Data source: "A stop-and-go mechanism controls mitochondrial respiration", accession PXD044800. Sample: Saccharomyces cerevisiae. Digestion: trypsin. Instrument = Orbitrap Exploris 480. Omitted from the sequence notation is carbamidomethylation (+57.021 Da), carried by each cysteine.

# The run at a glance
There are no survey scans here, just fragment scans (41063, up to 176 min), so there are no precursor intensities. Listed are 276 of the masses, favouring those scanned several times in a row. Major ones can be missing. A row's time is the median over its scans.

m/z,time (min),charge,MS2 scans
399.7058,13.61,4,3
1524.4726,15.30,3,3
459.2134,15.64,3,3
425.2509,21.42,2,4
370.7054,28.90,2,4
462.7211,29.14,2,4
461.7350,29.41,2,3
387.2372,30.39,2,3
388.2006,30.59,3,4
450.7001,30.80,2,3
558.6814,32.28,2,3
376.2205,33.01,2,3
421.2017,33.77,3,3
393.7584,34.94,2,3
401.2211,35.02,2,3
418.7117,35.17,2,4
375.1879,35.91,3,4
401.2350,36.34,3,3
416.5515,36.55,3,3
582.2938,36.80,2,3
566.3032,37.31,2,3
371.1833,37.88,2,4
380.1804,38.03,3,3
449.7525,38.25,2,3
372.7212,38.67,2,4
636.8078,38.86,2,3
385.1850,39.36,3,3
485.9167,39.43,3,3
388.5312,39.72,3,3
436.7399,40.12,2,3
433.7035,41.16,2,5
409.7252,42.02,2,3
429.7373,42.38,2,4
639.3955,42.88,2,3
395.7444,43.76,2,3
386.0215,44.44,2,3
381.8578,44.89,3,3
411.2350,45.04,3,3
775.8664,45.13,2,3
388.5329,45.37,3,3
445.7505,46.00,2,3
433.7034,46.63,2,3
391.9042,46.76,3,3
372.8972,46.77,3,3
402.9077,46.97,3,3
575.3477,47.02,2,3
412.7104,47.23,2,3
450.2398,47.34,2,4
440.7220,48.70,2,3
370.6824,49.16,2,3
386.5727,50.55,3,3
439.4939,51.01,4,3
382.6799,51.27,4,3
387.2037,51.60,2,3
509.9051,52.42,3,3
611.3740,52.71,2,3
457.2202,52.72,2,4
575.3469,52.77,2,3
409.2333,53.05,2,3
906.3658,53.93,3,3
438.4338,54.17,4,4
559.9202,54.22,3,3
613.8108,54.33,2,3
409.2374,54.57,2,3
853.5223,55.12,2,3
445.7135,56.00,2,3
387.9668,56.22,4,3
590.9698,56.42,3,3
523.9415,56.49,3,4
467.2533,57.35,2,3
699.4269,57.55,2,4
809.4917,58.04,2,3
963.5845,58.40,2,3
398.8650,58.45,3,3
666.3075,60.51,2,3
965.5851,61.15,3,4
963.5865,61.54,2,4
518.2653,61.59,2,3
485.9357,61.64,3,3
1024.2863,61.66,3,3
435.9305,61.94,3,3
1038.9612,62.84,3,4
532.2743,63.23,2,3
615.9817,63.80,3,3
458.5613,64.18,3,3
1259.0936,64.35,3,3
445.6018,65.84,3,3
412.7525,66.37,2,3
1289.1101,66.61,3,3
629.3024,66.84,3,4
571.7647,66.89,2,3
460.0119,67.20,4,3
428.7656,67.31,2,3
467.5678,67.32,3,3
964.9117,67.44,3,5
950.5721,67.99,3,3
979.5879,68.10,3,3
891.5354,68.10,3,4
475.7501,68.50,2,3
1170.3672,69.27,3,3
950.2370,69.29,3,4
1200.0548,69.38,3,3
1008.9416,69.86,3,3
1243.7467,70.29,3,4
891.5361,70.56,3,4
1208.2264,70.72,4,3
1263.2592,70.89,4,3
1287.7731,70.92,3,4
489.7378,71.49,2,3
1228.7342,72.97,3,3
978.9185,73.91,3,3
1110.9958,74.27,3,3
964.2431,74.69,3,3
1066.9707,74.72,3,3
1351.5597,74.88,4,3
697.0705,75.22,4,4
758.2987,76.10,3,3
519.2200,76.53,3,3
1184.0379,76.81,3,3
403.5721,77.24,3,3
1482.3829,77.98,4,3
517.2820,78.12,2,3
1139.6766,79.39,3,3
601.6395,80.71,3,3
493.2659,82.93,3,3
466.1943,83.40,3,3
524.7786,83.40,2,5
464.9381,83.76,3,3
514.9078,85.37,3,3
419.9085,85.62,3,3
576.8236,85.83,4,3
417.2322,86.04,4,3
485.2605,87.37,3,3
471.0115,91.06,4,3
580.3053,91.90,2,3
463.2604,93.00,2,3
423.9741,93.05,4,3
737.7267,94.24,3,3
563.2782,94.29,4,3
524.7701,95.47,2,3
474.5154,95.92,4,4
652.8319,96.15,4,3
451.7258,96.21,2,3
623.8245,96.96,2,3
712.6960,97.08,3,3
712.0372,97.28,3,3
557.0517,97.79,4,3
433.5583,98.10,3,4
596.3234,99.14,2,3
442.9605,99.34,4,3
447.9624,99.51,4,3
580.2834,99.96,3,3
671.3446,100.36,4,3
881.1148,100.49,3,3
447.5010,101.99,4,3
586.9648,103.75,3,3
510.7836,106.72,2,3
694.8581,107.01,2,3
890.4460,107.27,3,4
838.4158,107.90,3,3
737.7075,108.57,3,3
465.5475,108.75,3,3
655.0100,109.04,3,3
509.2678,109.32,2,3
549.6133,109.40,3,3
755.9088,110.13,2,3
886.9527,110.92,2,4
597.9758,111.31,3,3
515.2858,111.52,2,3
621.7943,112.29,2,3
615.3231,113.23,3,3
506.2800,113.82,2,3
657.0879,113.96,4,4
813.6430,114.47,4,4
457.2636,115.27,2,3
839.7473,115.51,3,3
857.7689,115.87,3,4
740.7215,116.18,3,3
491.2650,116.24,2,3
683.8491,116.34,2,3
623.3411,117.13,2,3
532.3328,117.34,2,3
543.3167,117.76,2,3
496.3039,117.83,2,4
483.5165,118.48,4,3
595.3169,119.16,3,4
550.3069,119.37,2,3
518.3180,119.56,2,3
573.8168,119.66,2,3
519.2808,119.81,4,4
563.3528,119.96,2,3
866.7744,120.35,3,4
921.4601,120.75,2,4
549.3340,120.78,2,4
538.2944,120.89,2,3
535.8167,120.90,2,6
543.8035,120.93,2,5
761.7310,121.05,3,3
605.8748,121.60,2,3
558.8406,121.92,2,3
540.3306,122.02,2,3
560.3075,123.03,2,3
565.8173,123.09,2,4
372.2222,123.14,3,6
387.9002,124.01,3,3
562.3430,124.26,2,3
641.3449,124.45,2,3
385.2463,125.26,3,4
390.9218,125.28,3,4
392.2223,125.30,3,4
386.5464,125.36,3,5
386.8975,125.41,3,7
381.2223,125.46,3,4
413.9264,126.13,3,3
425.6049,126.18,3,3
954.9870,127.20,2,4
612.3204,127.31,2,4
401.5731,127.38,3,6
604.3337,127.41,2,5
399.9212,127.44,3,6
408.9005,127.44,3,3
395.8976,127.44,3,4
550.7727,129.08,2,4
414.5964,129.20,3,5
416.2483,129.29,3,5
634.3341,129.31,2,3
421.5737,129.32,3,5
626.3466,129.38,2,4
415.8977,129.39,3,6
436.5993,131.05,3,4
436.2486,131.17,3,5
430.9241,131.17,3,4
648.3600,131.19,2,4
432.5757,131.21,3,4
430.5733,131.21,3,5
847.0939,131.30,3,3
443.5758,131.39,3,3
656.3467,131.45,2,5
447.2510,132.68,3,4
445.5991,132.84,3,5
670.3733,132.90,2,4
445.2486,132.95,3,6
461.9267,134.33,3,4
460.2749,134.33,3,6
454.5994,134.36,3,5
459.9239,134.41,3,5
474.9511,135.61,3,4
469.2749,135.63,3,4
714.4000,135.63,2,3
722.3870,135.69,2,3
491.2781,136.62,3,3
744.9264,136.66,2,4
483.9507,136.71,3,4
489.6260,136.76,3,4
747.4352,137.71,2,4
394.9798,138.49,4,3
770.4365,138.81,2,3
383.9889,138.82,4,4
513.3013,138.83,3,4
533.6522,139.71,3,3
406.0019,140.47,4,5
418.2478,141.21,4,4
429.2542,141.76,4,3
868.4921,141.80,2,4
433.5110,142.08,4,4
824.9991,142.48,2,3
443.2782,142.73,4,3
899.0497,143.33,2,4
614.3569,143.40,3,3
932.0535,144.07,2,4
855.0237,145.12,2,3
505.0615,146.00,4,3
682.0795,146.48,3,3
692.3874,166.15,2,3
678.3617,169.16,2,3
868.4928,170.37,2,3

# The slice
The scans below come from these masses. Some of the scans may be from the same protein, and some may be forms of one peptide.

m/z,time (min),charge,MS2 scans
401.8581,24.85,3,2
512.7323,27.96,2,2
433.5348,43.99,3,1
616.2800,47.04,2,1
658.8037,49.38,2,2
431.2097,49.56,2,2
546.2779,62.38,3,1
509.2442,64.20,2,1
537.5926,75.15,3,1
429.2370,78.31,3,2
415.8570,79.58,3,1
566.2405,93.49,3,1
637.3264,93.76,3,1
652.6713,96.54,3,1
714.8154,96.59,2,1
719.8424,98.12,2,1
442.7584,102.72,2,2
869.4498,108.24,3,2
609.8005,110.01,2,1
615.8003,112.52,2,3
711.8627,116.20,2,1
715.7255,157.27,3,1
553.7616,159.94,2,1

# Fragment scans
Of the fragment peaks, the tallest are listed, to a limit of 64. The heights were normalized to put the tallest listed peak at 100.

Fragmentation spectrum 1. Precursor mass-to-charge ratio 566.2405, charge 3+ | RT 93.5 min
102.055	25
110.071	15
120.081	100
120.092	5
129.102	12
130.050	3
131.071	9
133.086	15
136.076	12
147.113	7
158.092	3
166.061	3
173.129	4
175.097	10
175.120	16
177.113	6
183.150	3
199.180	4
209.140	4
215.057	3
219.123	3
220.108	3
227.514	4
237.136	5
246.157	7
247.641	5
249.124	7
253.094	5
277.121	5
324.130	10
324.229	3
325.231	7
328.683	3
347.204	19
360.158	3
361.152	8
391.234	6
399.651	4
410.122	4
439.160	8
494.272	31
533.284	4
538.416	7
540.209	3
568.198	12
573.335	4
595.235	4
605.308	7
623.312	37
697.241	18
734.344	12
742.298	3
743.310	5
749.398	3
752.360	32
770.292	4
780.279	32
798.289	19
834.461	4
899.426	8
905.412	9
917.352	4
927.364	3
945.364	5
Assigned peaks:
175.12,y1
246.16,y2
347.20,y3
494.27,y4
247.64,y4^2
623.31,y5
752.36,y6
899.43,y7
324.13,b3
439.16,b4
568.20,b5
697.24,b6
798.29,b7
399.65,b7^2
945.36,b8
158.09,y1-NH3
605.31,y5-H2O
734.34,y6-H2O
780.28,b7-H2O
927.36,b8-H2O
540.21,a5
770.29,a7
249.12,int. TF
253.09,int. HD
277.12,int. FE
102.06,imm. E
110.07,imm. H
120.08,imm. F
Candidates:
* DAHDEETFEEFTAR [0.99]
Source protein: Cytochrome c oxidase subunit 6, mitochondrial (COX6, P00427)

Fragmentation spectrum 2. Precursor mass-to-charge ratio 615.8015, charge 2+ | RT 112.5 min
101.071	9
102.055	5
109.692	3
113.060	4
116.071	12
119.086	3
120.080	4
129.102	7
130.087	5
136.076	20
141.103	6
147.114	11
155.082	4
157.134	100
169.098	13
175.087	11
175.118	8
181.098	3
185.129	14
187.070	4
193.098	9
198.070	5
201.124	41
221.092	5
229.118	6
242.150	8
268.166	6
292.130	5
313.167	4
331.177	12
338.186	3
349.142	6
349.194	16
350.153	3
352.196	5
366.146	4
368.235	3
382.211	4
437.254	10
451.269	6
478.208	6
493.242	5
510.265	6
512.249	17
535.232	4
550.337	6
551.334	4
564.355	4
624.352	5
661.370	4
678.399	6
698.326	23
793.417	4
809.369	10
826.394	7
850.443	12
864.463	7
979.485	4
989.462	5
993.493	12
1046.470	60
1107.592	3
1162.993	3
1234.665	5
Assigned peaks:
147.11,y1
349.19,y2
512.25,y3
698.33,y4
826.39,y5
989.46,y6
1046.47,y7
185.13,b2
242.15,b3
129.10,y1-H2O
130.09,y1-NH3
331.18,y2-H2O
809.37,y5-NH3
157.13,a2
193.10,int. GY-CO
221.09,int. GY
292.13,int. YQ
350.15,int. WY
366.15,int. YW[Oxidation]
478.21,int. YQW
535.23,int. GYQW
101.07,imm. Q
136.08,imm. Y
Candidates:
* AIGYQWYW[Oxidation]K [0.90]
Source protein: Cytochrome c oxidase subunit 2 (COX2, P00410)

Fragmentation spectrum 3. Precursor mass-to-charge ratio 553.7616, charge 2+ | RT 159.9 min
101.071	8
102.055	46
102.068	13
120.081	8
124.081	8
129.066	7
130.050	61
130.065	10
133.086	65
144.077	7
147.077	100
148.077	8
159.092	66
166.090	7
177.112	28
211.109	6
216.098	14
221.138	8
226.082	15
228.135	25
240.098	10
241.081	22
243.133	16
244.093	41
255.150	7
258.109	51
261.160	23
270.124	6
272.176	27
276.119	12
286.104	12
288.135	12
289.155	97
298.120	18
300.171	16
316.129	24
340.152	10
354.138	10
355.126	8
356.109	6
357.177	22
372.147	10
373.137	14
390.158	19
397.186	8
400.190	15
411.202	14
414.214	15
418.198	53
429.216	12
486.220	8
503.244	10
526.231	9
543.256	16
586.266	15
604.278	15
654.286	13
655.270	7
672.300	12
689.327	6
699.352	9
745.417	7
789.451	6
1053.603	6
Assigned peaks:
147.08,y1
276.12,y2
390.16,y3
503.24,y4
689.33,y5
289.16,b2
418.20,b3
604.28,b4
129.07,y1-H2O
130.05,y1-NH3
258.11,y2-H2O
372.15,y3-H2O
373.14,y3-NH3
486.22,y4-NH3
672.30,y5-NH3
400.19,b3-H2O
586.27,b4-H2O
699.35,b5-H2O
148.08,a1
261.16,a2
216.10,int. NE-CO
226.08,int. NE-H2O
228.14,int. LN
243.13,int. LE
244.09,int. NE
272.18,int. WL-CO
288.14,int. EW-CO
298.12,int. EW-H2O
300.17,int. WL
316.13,int. EW
357.18,int. LNE
411.20,int. LEW-H2O
414.21,int. WLN
429.22,int. LEW
543.26,int. EWLN
101.07,imm. Q
102.06,imm. E
120.08,imm. F
159.09,imm. W
Candidates:
* [Formyl]-FLEWLNEQ [0.40]
* none of these [0.60]
Source protein: Cytochrome c oxidase subunit 2 (COX2, P00410), if the peptide is right

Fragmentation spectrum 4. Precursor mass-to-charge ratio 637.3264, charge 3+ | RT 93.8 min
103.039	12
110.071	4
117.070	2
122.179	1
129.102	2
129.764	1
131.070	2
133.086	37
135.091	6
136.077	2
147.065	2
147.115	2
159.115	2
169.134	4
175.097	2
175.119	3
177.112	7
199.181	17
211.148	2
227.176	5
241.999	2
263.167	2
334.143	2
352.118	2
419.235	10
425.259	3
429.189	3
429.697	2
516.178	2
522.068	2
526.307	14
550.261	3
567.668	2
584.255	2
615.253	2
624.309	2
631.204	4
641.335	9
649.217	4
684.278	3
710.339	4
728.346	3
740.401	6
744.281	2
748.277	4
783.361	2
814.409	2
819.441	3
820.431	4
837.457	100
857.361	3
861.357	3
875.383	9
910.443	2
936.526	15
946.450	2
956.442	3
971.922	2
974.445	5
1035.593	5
Assigned peaks:
175.12,y1
425.26,y3
526.31,y4
641.34,y5
740.40,y6
837.46,y7
419.24,y7^2
936.53,y8
1035.59,y9
227.18,b2
728.35,b7
875.38,b8
974.45,b9
624.31,y5-NH3
819.44,y7-H2O
820.43,y7-NH3
710.34,b7-H2O
857.36,b8-H2O
956.44,b9-H2O
199.18,a2
946.45,a9
334.14,int. SM[Oxidation]V
550.26,int. PVDTH
110.07,imm. H
Candidates:
* LLD[Dehydrated]TDTSM[Oxidation]VVPVDTHIR [0.25]
* LLDTD[Dehydrated]TSM[Oxidation]VVPVDTHIR [0.25]
* LLDT[Dehydrated]DTSM[Oxidation]VVPVDTHIR [0.15]
* LLDTDT[Dehydrated]SM[Oxidation]VVPVDTHIR [0.15]
* none of these [0.20]
Too few site-determining ions to place the modification firmly.
Source protein: Cytochrome c oxidase subunit 2 (COX2, P00410), if the peptide is right

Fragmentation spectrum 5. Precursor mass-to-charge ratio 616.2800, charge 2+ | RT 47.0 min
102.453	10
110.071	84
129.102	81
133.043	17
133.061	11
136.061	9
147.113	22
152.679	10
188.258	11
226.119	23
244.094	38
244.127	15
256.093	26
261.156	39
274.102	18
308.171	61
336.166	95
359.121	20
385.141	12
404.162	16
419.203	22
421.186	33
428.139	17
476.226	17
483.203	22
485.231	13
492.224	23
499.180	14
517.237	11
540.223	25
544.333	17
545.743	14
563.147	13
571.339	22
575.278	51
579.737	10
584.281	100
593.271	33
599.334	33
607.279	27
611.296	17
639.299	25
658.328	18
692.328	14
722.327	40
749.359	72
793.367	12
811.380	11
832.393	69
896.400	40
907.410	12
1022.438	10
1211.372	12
Assigned peaks:
147.11,y1
261.16,y2
421.19,y3
492.22,y4
593.27,y5
749.36,y7
896.40,y8
517.24,y9^2
545.74,y10^2
336.17,b3
483.20,b4
540.22,b5
639.30,b6
811.38,b8
129.10,y1-H2O
244.13,y2-NH3
404.16,y3-NH3
485.23,y9-CH4SO^2
419.20,b4-CH4SO
476.23,b5-CH4SO
722.33,b7-H2O
793.37,b8-H2O
907.41,b9-CH4SO
308.17,a3
611.30,a6
584.28,parent-CH4SO^2
607.28,parent-H2O^2
110.07,imm. H
133.04,imm. C(cam)
Candidates:
* [Formyl]-IGHM[Oxidation]GVTACNK [0.90]
Source protein: Alanine--glyoxylate aminotransferase 1 (AGX1, P43567)

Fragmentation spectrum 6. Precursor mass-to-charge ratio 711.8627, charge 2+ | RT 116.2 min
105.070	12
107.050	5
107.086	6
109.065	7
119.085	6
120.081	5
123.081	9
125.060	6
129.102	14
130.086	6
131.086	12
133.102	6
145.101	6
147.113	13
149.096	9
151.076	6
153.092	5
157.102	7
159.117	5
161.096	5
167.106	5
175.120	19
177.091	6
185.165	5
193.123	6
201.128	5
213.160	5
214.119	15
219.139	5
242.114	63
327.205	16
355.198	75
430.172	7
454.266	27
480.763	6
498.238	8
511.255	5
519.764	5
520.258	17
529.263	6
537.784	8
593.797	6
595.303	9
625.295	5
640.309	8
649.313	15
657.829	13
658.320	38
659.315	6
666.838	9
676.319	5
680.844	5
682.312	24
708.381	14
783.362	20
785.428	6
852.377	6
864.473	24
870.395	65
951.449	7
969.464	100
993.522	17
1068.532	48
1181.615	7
Assigned peaks:
175.12,y1
625.30,y5
682.31,y6
783.36,y7
870.40,y8
969.46,y9
1068.53,y10
1181.62,y11
242.11,b2
355.20,b3
454.27,b4
852.38,y8-H2O
951.45,y9-H2O
214.12,a2
327.21,a3
185.17,int. VL-CO
213.16,int. VL
120.08,imm. F
Candidates:
* [Formyl]-NVLVVSTGTFSDR [0.85]
* none of these [0.15]
Source protein: Alanine--glyoxylate aminotransferase 1 (AGX1, P43567)

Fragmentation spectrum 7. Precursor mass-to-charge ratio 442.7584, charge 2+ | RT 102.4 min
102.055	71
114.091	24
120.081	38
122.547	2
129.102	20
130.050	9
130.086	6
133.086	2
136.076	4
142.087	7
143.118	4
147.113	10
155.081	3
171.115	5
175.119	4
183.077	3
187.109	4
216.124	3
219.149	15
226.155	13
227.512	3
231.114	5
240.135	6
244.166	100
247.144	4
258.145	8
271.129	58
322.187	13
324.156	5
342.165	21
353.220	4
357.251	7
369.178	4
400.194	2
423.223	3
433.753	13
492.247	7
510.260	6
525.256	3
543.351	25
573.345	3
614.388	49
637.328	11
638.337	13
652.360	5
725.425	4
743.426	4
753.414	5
Assigned peaks:
147.11,y1
244.17,y2
357.25,y3
543.35,y5
614.39,y6
743.43,y7
142.09,b1
271.13,b2
342.17,b3
129.10,y1-H2O
130.09,y1-NH3
226.16,y2-H2O
725.43,y7-H2O
324.16,b3-H2O
423.22,b4-H2O
510.26,b5-H2O
114.09,a1
433.75,parent-H2O^2
143.12,int. AV-CO
171.12,int. AV
187.11,int. VS
240.14,int. AVS-H2O
258.15,int. AVS
102.06,imm. E
Candidates:
* [Formyl]-IEAVSLPK [0.80]
* none of these [0.20]
Source protein: Cytochrome c oxidase subunit 2 (COX2, P00410), if the peptide is right

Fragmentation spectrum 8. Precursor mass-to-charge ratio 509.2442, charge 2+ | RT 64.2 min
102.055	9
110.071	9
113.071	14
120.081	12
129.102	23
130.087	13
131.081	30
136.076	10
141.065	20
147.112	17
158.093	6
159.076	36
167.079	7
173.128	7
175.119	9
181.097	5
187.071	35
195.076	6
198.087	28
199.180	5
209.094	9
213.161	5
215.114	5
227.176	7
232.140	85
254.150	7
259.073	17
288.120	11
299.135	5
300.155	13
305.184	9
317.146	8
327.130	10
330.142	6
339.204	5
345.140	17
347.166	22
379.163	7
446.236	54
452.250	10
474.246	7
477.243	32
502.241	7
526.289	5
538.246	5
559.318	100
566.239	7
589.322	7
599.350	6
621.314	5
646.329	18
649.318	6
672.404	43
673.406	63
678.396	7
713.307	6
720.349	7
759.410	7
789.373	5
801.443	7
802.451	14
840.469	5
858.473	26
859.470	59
Assigned peaks:
147.11,y1
305.18,y3
452.25,y4
646.33,y6
759.41,y7
259.07,b2
566.24,b5
713.31,b6
129.10,y1-H2O
130.09,y1-NH3
195.08,b2-CH4SO
502.24,b5-CH4SO
720.35,b7-CH4SO
538.25,a5
477.24,parent-CH4SO^2
110.07,imm. H
120.08,imm. F
Candidates:
* [Gln->pyro-Glu]-QM[Oxidation]LGHFASK [0.90]
Source protein: Large ribosomal subunit protein uL3m (MRPL9, P31334)

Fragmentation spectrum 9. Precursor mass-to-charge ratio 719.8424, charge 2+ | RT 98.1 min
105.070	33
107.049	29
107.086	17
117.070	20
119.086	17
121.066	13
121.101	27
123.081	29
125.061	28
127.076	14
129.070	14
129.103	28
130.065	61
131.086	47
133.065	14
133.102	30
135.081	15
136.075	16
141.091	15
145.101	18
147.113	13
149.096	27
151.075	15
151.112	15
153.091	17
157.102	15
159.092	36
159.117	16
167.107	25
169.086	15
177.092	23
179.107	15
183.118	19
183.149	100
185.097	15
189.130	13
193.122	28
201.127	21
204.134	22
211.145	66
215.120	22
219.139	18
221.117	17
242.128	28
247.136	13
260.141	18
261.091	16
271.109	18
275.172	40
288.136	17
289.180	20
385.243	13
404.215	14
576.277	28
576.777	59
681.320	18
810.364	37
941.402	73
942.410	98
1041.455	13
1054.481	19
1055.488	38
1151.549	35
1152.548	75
Assigned peaks:
147.11,y1
204.13,y2
275.17,y3
404.22,y4
681.32,y6
810.36,y7
941.40,y8
1054.48,y9
1151.55,y10
576.28,y10^2
288.14,b2
129.10,y1-H2O
260.14,a2
136.08,imm. Y
159.09,imm. W
Candidates:
* WTPIMENYEAGK [0.90]
Source protein: Alanine--glyoxylate aminotransferase 1 (AGX1, P43567)

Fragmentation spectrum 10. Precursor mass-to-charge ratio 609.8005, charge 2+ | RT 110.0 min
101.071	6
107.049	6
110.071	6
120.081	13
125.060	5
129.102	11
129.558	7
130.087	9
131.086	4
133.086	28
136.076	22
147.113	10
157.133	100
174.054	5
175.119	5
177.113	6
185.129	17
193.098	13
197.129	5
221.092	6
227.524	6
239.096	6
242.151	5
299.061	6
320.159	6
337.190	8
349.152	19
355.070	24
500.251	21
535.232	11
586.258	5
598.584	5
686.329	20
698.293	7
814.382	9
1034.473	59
Compared with scan 2, the neutral mass is about 12.00 Da lighter. Shared peaks include that scan's b2, b3 and y1. Moved by the same mass: that scan's y2 to 337.19, y3 to 500.25, y4 to 686.33, y5 to 814.38, y7 to 1034.47.
Assigned peaks:
147.11,y1
337.19,y2
500.25,y3
686.33,y4
814.38,y5
1034.47,y7
185.13,b2
242.15,b3
129.10,y1-H2O
130.09,y1-NH3
320.16,y2-NH3
157.13,a2
193.10,int. GY-CO
221.09,int. GY
349.15,int. GYQ
535.23,int. GYQW
101.07,imm. Q
136.08,imm. Y
Candidates:
* AIGYQWYW[Trp->Kynurenin]K [0.90]
Source protein: Cytochrome c oxidase subunit 2 (COX2, P00410)

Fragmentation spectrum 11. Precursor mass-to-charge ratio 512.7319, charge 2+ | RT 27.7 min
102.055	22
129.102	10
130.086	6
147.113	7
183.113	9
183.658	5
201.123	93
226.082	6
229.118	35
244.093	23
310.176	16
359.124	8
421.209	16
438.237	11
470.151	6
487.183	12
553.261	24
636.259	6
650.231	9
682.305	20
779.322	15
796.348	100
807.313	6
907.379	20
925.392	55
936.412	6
Assigned peaks:
147.11,y1
310.18,y2
438.24,y3
553.26,y4
682.31,y5
796.35,y6
925.39,y7
229.12,b2
129.10,y1-H2O
130.09,y1-NH3
421.21,y3-NH3
779.32,y6-NH3
907.38,y7-H2O
201.12,a2
226.08,int. EN-H2O
244.09,int. EN
102.06,imm. E
Candidates:
* VENEDQYK [0.99]
Source protein: Cytochrome c oxidase subunit 6, mitochondrial (COX6, P00427)

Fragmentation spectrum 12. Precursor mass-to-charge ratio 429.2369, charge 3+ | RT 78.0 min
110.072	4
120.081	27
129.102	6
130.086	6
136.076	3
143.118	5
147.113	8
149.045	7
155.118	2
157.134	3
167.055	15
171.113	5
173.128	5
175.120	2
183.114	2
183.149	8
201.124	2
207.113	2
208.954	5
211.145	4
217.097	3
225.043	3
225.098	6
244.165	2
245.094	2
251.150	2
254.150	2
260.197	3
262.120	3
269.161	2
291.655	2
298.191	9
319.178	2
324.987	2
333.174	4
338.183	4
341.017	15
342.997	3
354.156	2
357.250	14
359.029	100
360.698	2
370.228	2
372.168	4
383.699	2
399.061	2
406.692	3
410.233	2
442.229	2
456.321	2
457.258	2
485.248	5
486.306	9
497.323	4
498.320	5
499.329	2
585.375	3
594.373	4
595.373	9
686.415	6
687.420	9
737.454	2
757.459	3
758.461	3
Assigned peaks:
147.11,y1
260.20,y2
357.25,y3
456.32,y4
372.17,b3
485.25,b4
291.66,b5^2
129.10,y1-H2O
130.09,y1-NH3
737.45,y7-CH4SO
217.10,b2-H2O
354.16,b3-H2O
406.69,b7-H2O^2
207.11,a2
457.26,a4
338.18,int. SHL
110.07,imm. H
120.08,imm. F
Candidates:
* FSHLPM[Oxidation]TVPIK [0.99]
Source protein: Potassium-activated aldehyde dehydrogenase, mitochondrial (ALD4, P46367)

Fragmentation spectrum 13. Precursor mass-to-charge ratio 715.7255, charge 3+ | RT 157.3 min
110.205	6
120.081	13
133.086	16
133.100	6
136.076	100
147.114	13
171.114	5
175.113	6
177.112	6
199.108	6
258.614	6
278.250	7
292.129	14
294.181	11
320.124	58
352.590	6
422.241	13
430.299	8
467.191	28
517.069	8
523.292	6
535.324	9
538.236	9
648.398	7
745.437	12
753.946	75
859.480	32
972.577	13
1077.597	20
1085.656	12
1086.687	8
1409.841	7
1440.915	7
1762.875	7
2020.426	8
Assigned peaks:
147.11,y1
430.30,y4
745.44,y7
859.48,y8
972.58,y9
1085.66,y10
1409.84,y13
753.95,y14^2
320.12,b3
467.19,b4
538.24,b5
292.13,a3
171.11,int. VA
199.11,int. TP
294.18,int. PPV
422.24,int. PPVQ
535.32,int. PPVQL
120.08,imm. F
136.08,imm. Y
Candidates:
* [Formyl]-GAYFATPPVQLINSLDVALK [0.85]
* none of these [0.15]
Source protein: Alanine--glyoxylate aminotransferase 1 (AGX1, P43567)

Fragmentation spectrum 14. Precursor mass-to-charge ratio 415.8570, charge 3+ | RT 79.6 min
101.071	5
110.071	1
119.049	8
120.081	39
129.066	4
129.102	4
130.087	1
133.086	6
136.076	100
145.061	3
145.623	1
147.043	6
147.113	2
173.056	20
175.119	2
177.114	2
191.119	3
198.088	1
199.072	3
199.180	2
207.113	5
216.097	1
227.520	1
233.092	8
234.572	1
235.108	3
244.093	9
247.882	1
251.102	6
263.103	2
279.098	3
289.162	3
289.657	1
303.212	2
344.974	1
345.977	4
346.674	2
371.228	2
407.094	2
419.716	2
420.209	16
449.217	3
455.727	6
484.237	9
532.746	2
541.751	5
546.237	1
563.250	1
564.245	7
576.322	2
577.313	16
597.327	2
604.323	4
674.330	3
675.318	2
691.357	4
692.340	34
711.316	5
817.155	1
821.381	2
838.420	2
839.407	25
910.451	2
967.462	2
Assigned peaks:
175.12,y1
289.16,y2
838.42,y6
419.72,y6^2
967.46,y7
484.24,y7^2
541.75,y8^2
279.10,b2
532.75,y8-H2O^2
251.10,a2
136.08,imm. Y
Candidates:
* YDESLWYNR [0.30]
* none of these [0.70]
Source protein: Mannosyltransferase regulator 14 (MNN14, P40355), if the peptide is right

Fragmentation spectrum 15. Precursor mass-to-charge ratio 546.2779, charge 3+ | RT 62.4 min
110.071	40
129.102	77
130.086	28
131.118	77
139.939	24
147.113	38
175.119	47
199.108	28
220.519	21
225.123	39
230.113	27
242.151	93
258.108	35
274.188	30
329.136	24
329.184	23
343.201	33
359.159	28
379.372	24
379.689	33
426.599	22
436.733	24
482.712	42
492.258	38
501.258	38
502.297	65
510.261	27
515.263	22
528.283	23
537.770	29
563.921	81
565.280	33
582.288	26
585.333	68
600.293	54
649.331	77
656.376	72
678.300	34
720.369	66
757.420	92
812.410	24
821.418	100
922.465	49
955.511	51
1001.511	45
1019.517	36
Assigned peaks:
175.12,y1
274.19,y2
502.30,y4
649.33,y5
720.37,y6
821.42,y7
922.47,y8
1019.52,y9
510.26,y9^2
242.15,b2
343.20,b3
585.33,y5-CH4SO
656.38,y6-CH4SO
757.42,y7-CH4SO
1001.51,y9-H2O
501.26,y9-H2O^2
225.12,b2-NH3
600.29,b6-H2O
Candidates:
* LQTSSTPTTAM[Oxidation]EVVR [0.99]
Source protein: Mitochondrial glycine transporter YMC1 (YMC1, P32331)

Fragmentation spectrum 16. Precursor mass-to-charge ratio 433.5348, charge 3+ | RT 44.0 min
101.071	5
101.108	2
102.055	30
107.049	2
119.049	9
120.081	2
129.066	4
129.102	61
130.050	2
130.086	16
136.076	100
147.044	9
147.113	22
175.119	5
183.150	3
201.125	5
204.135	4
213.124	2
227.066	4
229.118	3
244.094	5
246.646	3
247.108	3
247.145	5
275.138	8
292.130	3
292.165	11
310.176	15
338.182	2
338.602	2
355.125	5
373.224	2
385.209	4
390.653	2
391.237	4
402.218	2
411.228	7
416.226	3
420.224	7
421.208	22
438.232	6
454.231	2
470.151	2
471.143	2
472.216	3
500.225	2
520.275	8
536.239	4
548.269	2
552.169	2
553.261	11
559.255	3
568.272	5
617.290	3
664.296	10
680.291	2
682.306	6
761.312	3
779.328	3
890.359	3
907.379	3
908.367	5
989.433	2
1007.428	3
Against scan 11, the neutral mass is about 274.13 Da heavier. Recurring here: scan 11's y1, y2, y3, y4 and y5.
Assigned peaks:
147.11,y1
310.18,y2
438.23,y3
553.26,y4
682.31,y5
779.33,y6
908.37,y7
1007.43,y8
568.27,y9^2
292.17,b2
391.24,b3
520.28,b4
617.29,b5
989.43,b8
129.10,y1-H2O
130.09,y1-NH3
420.22,y3-H2O
421.21,y3-NH3
536.24,y4-NH3
664.30,y5-H2O
761.31,y6-H2O
890.36,y7-H2O
559.26,y9-H2O^2
275.14,b2-NH3
373.22,b3-H2O
201.13,int. VE-CO
227.07,int. EN[Ammonia-loss]
229.12,int. VE
244.09,int. DQ
292.13,int. QY
454.23,int. KVEN[Ammonia-loss]
470.15,int. N[Ammonia-loss]EDQ
101.07,imm. Q
101.11,imm. K
102.06,imm. E
136.08,imm. Y
Candidates:
* YKVEN[Ammonia-loss]EDQYK [0.90]
Source protein: Cytochrome c oxidase subunit 6, mitochondrial (COX6, P00427)

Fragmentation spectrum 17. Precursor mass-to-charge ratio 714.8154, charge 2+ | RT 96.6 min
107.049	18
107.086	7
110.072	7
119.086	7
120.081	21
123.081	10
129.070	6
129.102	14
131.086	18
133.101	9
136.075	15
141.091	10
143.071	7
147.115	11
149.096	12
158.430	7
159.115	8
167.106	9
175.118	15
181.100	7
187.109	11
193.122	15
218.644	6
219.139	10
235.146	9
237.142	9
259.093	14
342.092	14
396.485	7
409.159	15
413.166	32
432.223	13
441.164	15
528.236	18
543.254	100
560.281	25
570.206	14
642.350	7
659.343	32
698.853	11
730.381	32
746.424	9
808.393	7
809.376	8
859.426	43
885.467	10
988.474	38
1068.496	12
Assigned peaks:
175.12,y1
432.22,y4
560.28,y5
659.34,y6
730.38,y7
859.43,y8
988.47,y9
342.09,b3
441.16,b4
570.21,b5
543.25,y5-NH3
413.17,a4
259.09,int. EE
Candidates:
* [Glu->pyro-Glu]-EDDVEEAVQAADR [0.75]
* none of these [0.25]
Source protein: Potassium-activated aldehyde dehydrogenase, mitochondrial (ALD4, P46367), if the peptide is right

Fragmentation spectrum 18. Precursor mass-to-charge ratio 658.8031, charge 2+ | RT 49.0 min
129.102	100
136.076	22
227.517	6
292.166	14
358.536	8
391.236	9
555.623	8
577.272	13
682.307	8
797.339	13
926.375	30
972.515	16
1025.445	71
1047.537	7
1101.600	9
Against scan 16, this peptide measures about 18.01 Da heavier. Recurring here: scan 16's b2, b3 and y5. Shifted by that mass, divided by the ion's charge: scan 16's y6 to 797.34, y7 to 926.38, y8 to 1025.45, y9^2 to 577.27.
Assigned peaks:
682.31,y5
797.34,y6
926.38,y7
1025.45,y8
577.27,y9^2
292.17,b2
391.24,b3
129.10,y1-H2O
136.08,imm. Y
Candidates:
* YKVEN[Deamidated]EDQYK [0.90]
* YKVENEDQ[Deamidated]YK [0.10]
Too few site-determining ions to place the modification firmly.
Source protein: Cytochrome c oxidase subunit 6, mitochondrial (COX6, P00427)

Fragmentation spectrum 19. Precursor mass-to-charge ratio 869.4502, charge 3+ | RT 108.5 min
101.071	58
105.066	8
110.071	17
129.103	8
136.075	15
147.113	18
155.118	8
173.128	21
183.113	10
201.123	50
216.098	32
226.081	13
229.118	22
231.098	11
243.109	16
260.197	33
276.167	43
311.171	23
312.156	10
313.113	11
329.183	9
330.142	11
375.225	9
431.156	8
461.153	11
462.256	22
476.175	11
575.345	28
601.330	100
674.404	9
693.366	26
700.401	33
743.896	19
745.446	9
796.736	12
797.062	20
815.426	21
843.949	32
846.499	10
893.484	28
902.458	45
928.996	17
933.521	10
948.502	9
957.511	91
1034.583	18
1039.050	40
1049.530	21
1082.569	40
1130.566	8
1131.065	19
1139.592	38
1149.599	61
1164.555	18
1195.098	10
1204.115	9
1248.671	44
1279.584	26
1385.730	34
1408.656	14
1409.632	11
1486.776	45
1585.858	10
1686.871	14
Assigned peaks:
147.11,y1
260.20,y2
375.23,y3
462.26,y4
575.35,y5
674.40,y6
745.45,y7
846.50,y8
933.52,y9
1034.58,y10
1149.60,y11
1248.67,y12
1385.73,y13
693.37,y13^2
1486.78,y14
743.90,y14^2
1585.86,y15
1686.87,y16
843.95,y16^2
893.48,y17^2
929.00,y18^2
957.51,y19^2
1039.05,y20^2
1082.57,y21^2
1139.59,y22^2
201.12,b2
329.18,b3
129.10,y1-H2O
948.50,y19-H2O^2
1130.57,y22-H2O^2
1131.07,y22-NH3^2
1195.10,y23-NH3^2
183.11,b2-H2O
311.17,b3-H2O
312.16,b3-NH3
173.13,a2
216.10,int. SQ
229.12,int. DL
243.11,int. QN
330.14,int. SQN
101.07,imm. Q
110.07,imm. H
136.08,imm. Y
Candidates:
* LSQNSYGAVTVTHVDTSTAVLSDLK [0.99]
Source protein: Alanine--glyoxylate aminotransferase 1 (AGX1, P43567)

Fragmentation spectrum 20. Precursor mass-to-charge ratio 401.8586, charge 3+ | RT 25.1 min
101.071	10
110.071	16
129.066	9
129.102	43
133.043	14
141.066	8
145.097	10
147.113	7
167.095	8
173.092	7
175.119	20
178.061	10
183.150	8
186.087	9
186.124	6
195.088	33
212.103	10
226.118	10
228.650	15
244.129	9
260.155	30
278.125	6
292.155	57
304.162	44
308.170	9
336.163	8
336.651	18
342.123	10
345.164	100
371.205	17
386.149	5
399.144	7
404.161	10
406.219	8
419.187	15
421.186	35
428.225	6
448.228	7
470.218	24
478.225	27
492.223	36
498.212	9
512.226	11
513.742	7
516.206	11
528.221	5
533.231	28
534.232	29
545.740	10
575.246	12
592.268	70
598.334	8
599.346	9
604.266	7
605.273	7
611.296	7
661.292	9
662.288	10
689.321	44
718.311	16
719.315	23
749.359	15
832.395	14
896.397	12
Relative to scan 5, this peptide measures about 27.99 Da lighter. Recurring here: scan 5's y1, y3, y4, y7, y8 and y10^2. Shifted by that mass: that scan's b3 to 308.17, b5 to 512.23, b6 to 611.30.
Assigned peaks:
147.11,y1
421.19,y3
492.22,y4
749.36,y7
896.40,y8
545.74,y10^2
308.17,b3
512.23,b5
611.30,b6
129.10,y1-H2O
244.13,y2-NH3
404.16,y3-NH3
832.40,y8-CH4SO
513.74,y10-CH4SO^2
448.23,b5-CH4SO
110.07,imm. H
133.04,imm. C(cam)
Candidates:
* IGHM[Oxidation]GVTACNK [0.99]
Source protein: Alanine--glyoxylate aminotransferase 1 (AGX1, P43567)
Likely also present: GKGGALGGANDER (3+, m/z 401.20): y1 175.12, b2 186.12, y2 304.16, b5 371.21, y3 419.19, y4 533.23, b8 598.33, y5 604.27, y6 661.29, y7 718.31

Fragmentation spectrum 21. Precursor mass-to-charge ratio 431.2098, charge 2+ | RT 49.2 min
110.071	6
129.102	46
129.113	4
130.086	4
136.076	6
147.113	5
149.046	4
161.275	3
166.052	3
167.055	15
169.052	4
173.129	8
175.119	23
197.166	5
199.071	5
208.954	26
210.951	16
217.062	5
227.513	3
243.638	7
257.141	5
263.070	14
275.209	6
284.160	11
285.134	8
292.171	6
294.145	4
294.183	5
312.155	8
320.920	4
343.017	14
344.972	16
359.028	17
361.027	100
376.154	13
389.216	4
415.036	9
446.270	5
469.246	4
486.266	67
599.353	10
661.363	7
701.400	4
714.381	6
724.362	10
Assigned peaks:
175.12,y1
389.22,y3
486.27,y4
243.64,y4^2
599.35,y5
714.38,y6
263.07,b2
376.15,b3
469.25,y4-NH3
199.07,b2-CH4SO
312.16,b3-CH4SO
129.11,imm. R
Candidates:
* M[Oxidation]DLPVDR [0.99]
Source protein: Holocytochrome-c synthase (CYC3, P06182)

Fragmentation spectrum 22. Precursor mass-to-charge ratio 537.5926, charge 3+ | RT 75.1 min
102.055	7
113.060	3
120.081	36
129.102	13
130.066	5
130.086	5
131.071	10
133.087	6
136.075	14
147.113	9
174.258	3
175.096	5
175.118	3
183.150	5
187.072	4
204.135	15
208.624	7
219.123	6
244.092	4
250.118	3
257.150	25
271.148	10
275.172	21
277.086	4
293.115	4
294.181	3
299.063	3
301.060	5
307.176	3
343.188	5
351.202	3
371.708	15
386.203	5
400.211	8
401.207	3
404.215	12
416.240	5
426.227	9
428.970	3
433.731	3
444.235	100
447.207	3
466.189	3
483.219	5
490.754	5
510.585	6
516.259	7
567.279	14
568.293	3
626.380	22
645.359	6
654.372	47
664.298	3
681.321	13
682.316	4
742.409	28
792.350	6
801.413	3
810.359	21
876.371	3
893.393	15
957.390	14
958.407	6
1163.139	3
Relative to scan 9, the neutral mass is about 172.09 Da heavier. Shared peaks include that scan's y1, y2, y3, y4, y6 and y7.
Assigned peaks:
147.11,y1
204.14,y2
275.17,y3
404.22,y4
567.28,y5
681.32,y6
810.36,y7
957.39,y8
343.19,b2
444.24,b3
271.15,b4^2
654.37,b5
801.41,b6
401.21,b6^2
129.10,y1-H2O
130.09,y1-NH3
386.20,y4-H2O
664.30,y6-NH3
792.35,y7-H2O
426.23,b3-H2O
416.24,a3
626.38,a5
516.26,parent-CH4SO^3
244.09,int. EN
277.09,int. M[Oxidation]E
293.12,int. YE
102.06,imm. E
136.08,imm. Y
Candidates:
* RWTPIM[Oxidation]ENYEAGK [0.99]
Source protein: Alanine--glyoxylate aminotransferase 1 (AGX1, P43567)

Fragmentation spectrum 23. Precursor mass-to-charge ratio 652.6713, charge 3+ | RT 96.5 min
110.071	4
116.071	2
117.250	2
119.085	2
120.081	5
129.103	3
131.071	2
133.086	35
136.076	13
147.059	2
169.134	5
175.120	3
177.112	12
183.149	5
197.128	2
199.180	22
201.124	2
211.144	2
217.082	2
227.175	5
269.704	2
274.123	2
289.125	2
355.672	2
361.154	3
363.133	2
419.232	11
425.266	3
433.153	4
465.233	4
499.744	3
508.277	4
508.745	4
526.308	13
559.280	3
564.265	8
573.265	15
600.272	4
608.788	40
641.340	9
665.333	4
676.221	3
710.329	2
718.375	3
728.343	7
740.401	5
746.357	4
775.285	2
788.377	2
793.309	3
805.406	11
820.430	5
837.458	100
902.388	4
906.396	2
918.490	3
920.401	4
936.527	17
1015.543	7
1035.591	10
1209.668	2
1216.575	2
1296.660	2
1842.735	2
Assigned peaks: no assignments
Candidates: no confident match

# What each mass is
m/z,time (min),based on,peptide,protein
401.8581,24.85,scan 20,IGHM[Oxidation]GVTACNK,AGX1
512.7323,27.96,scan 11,VENEDQYK,COX6
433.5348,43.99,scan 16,YKVEN[Ammonia-loss]EDQYK,COX6
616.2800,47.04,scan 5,[Formyl]-IGHM[Oxidation]GVTACNK,AGX1
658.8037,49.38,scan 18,YKVEN[Deamidated]EDQYK (site uncertain),COX6
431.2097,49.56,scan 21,M[Oxidation]DLPVDR,CYC3
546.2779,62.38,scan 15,LQTSSTPTTAM[Oxidation]EVVR,YMC1
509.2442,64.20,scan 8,[Gln->pyro-Glu]-QM[Oxidation]LGHFASK,MRPL9
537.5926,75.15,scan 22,RWTPIM[Oxidation]ENYEAGK,AGX1
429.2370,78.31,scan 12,FSHLPM[Oxidation]TVPIK,ALD4
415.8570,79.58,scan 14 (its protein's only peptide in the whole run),YDESLWYNR (only a guess),"MNN14, if the peptide is right (rests on one peptide)"
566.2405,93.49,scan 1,DAHDEETFEEFTAR,COX6
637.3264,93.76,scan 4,LLD[Dehydrated]TDTSM[Oxidation]VVPVDTHIR (only a guess),"COX2, if the peptide is right"
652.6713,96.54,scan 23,unknown,-
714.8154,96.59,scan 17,[Glu->pyro-Glu]-EDDVEEAVQAADR (uncertain),"ALD4, if the peptide is right"
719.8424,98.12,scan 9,WTPIMENYEAGK,AGX1
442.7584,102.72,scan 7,[Formyl]-IEAVSLPK (uncertain),"COX2, if the peptide is right"
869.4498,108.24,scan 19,LSQNSYGAVTVTHVDTSTAVLSDLK,AGX1
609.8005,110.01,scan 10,AIGYQWYW[Trp->Kynurenin]K,COX2
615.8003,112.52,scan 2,AIGYQWYW[Oxidation]K,COX2
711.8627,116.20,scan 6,[Formyl]-NVLVVSTGTFSDR,AGX1
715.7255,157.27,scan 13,[Formyl]-GAYFATPPVQLINSLDVALK,AGX1
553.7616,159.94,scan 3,[Formyl]-FLEWLNEQ (only a guess),"COX2, if the peptide is right"

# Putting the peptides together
- Scans 1, 11, 16 and 18: 3 peptides of Cytochrome c oxidase subunit 6, mitochondrial (COX6, P00427). These scans cover residues 42-55 and 113-122 of its 148 residues.
- Scans 5, 6, 9, 13, 19, 20 and 22: 6 peptides of Alanine--glyoxylate aminotransferase 1 (AGX1, P43567). These scans cover residues 88-100, 133-157, 240-272 and 355-365 of its 385 residues.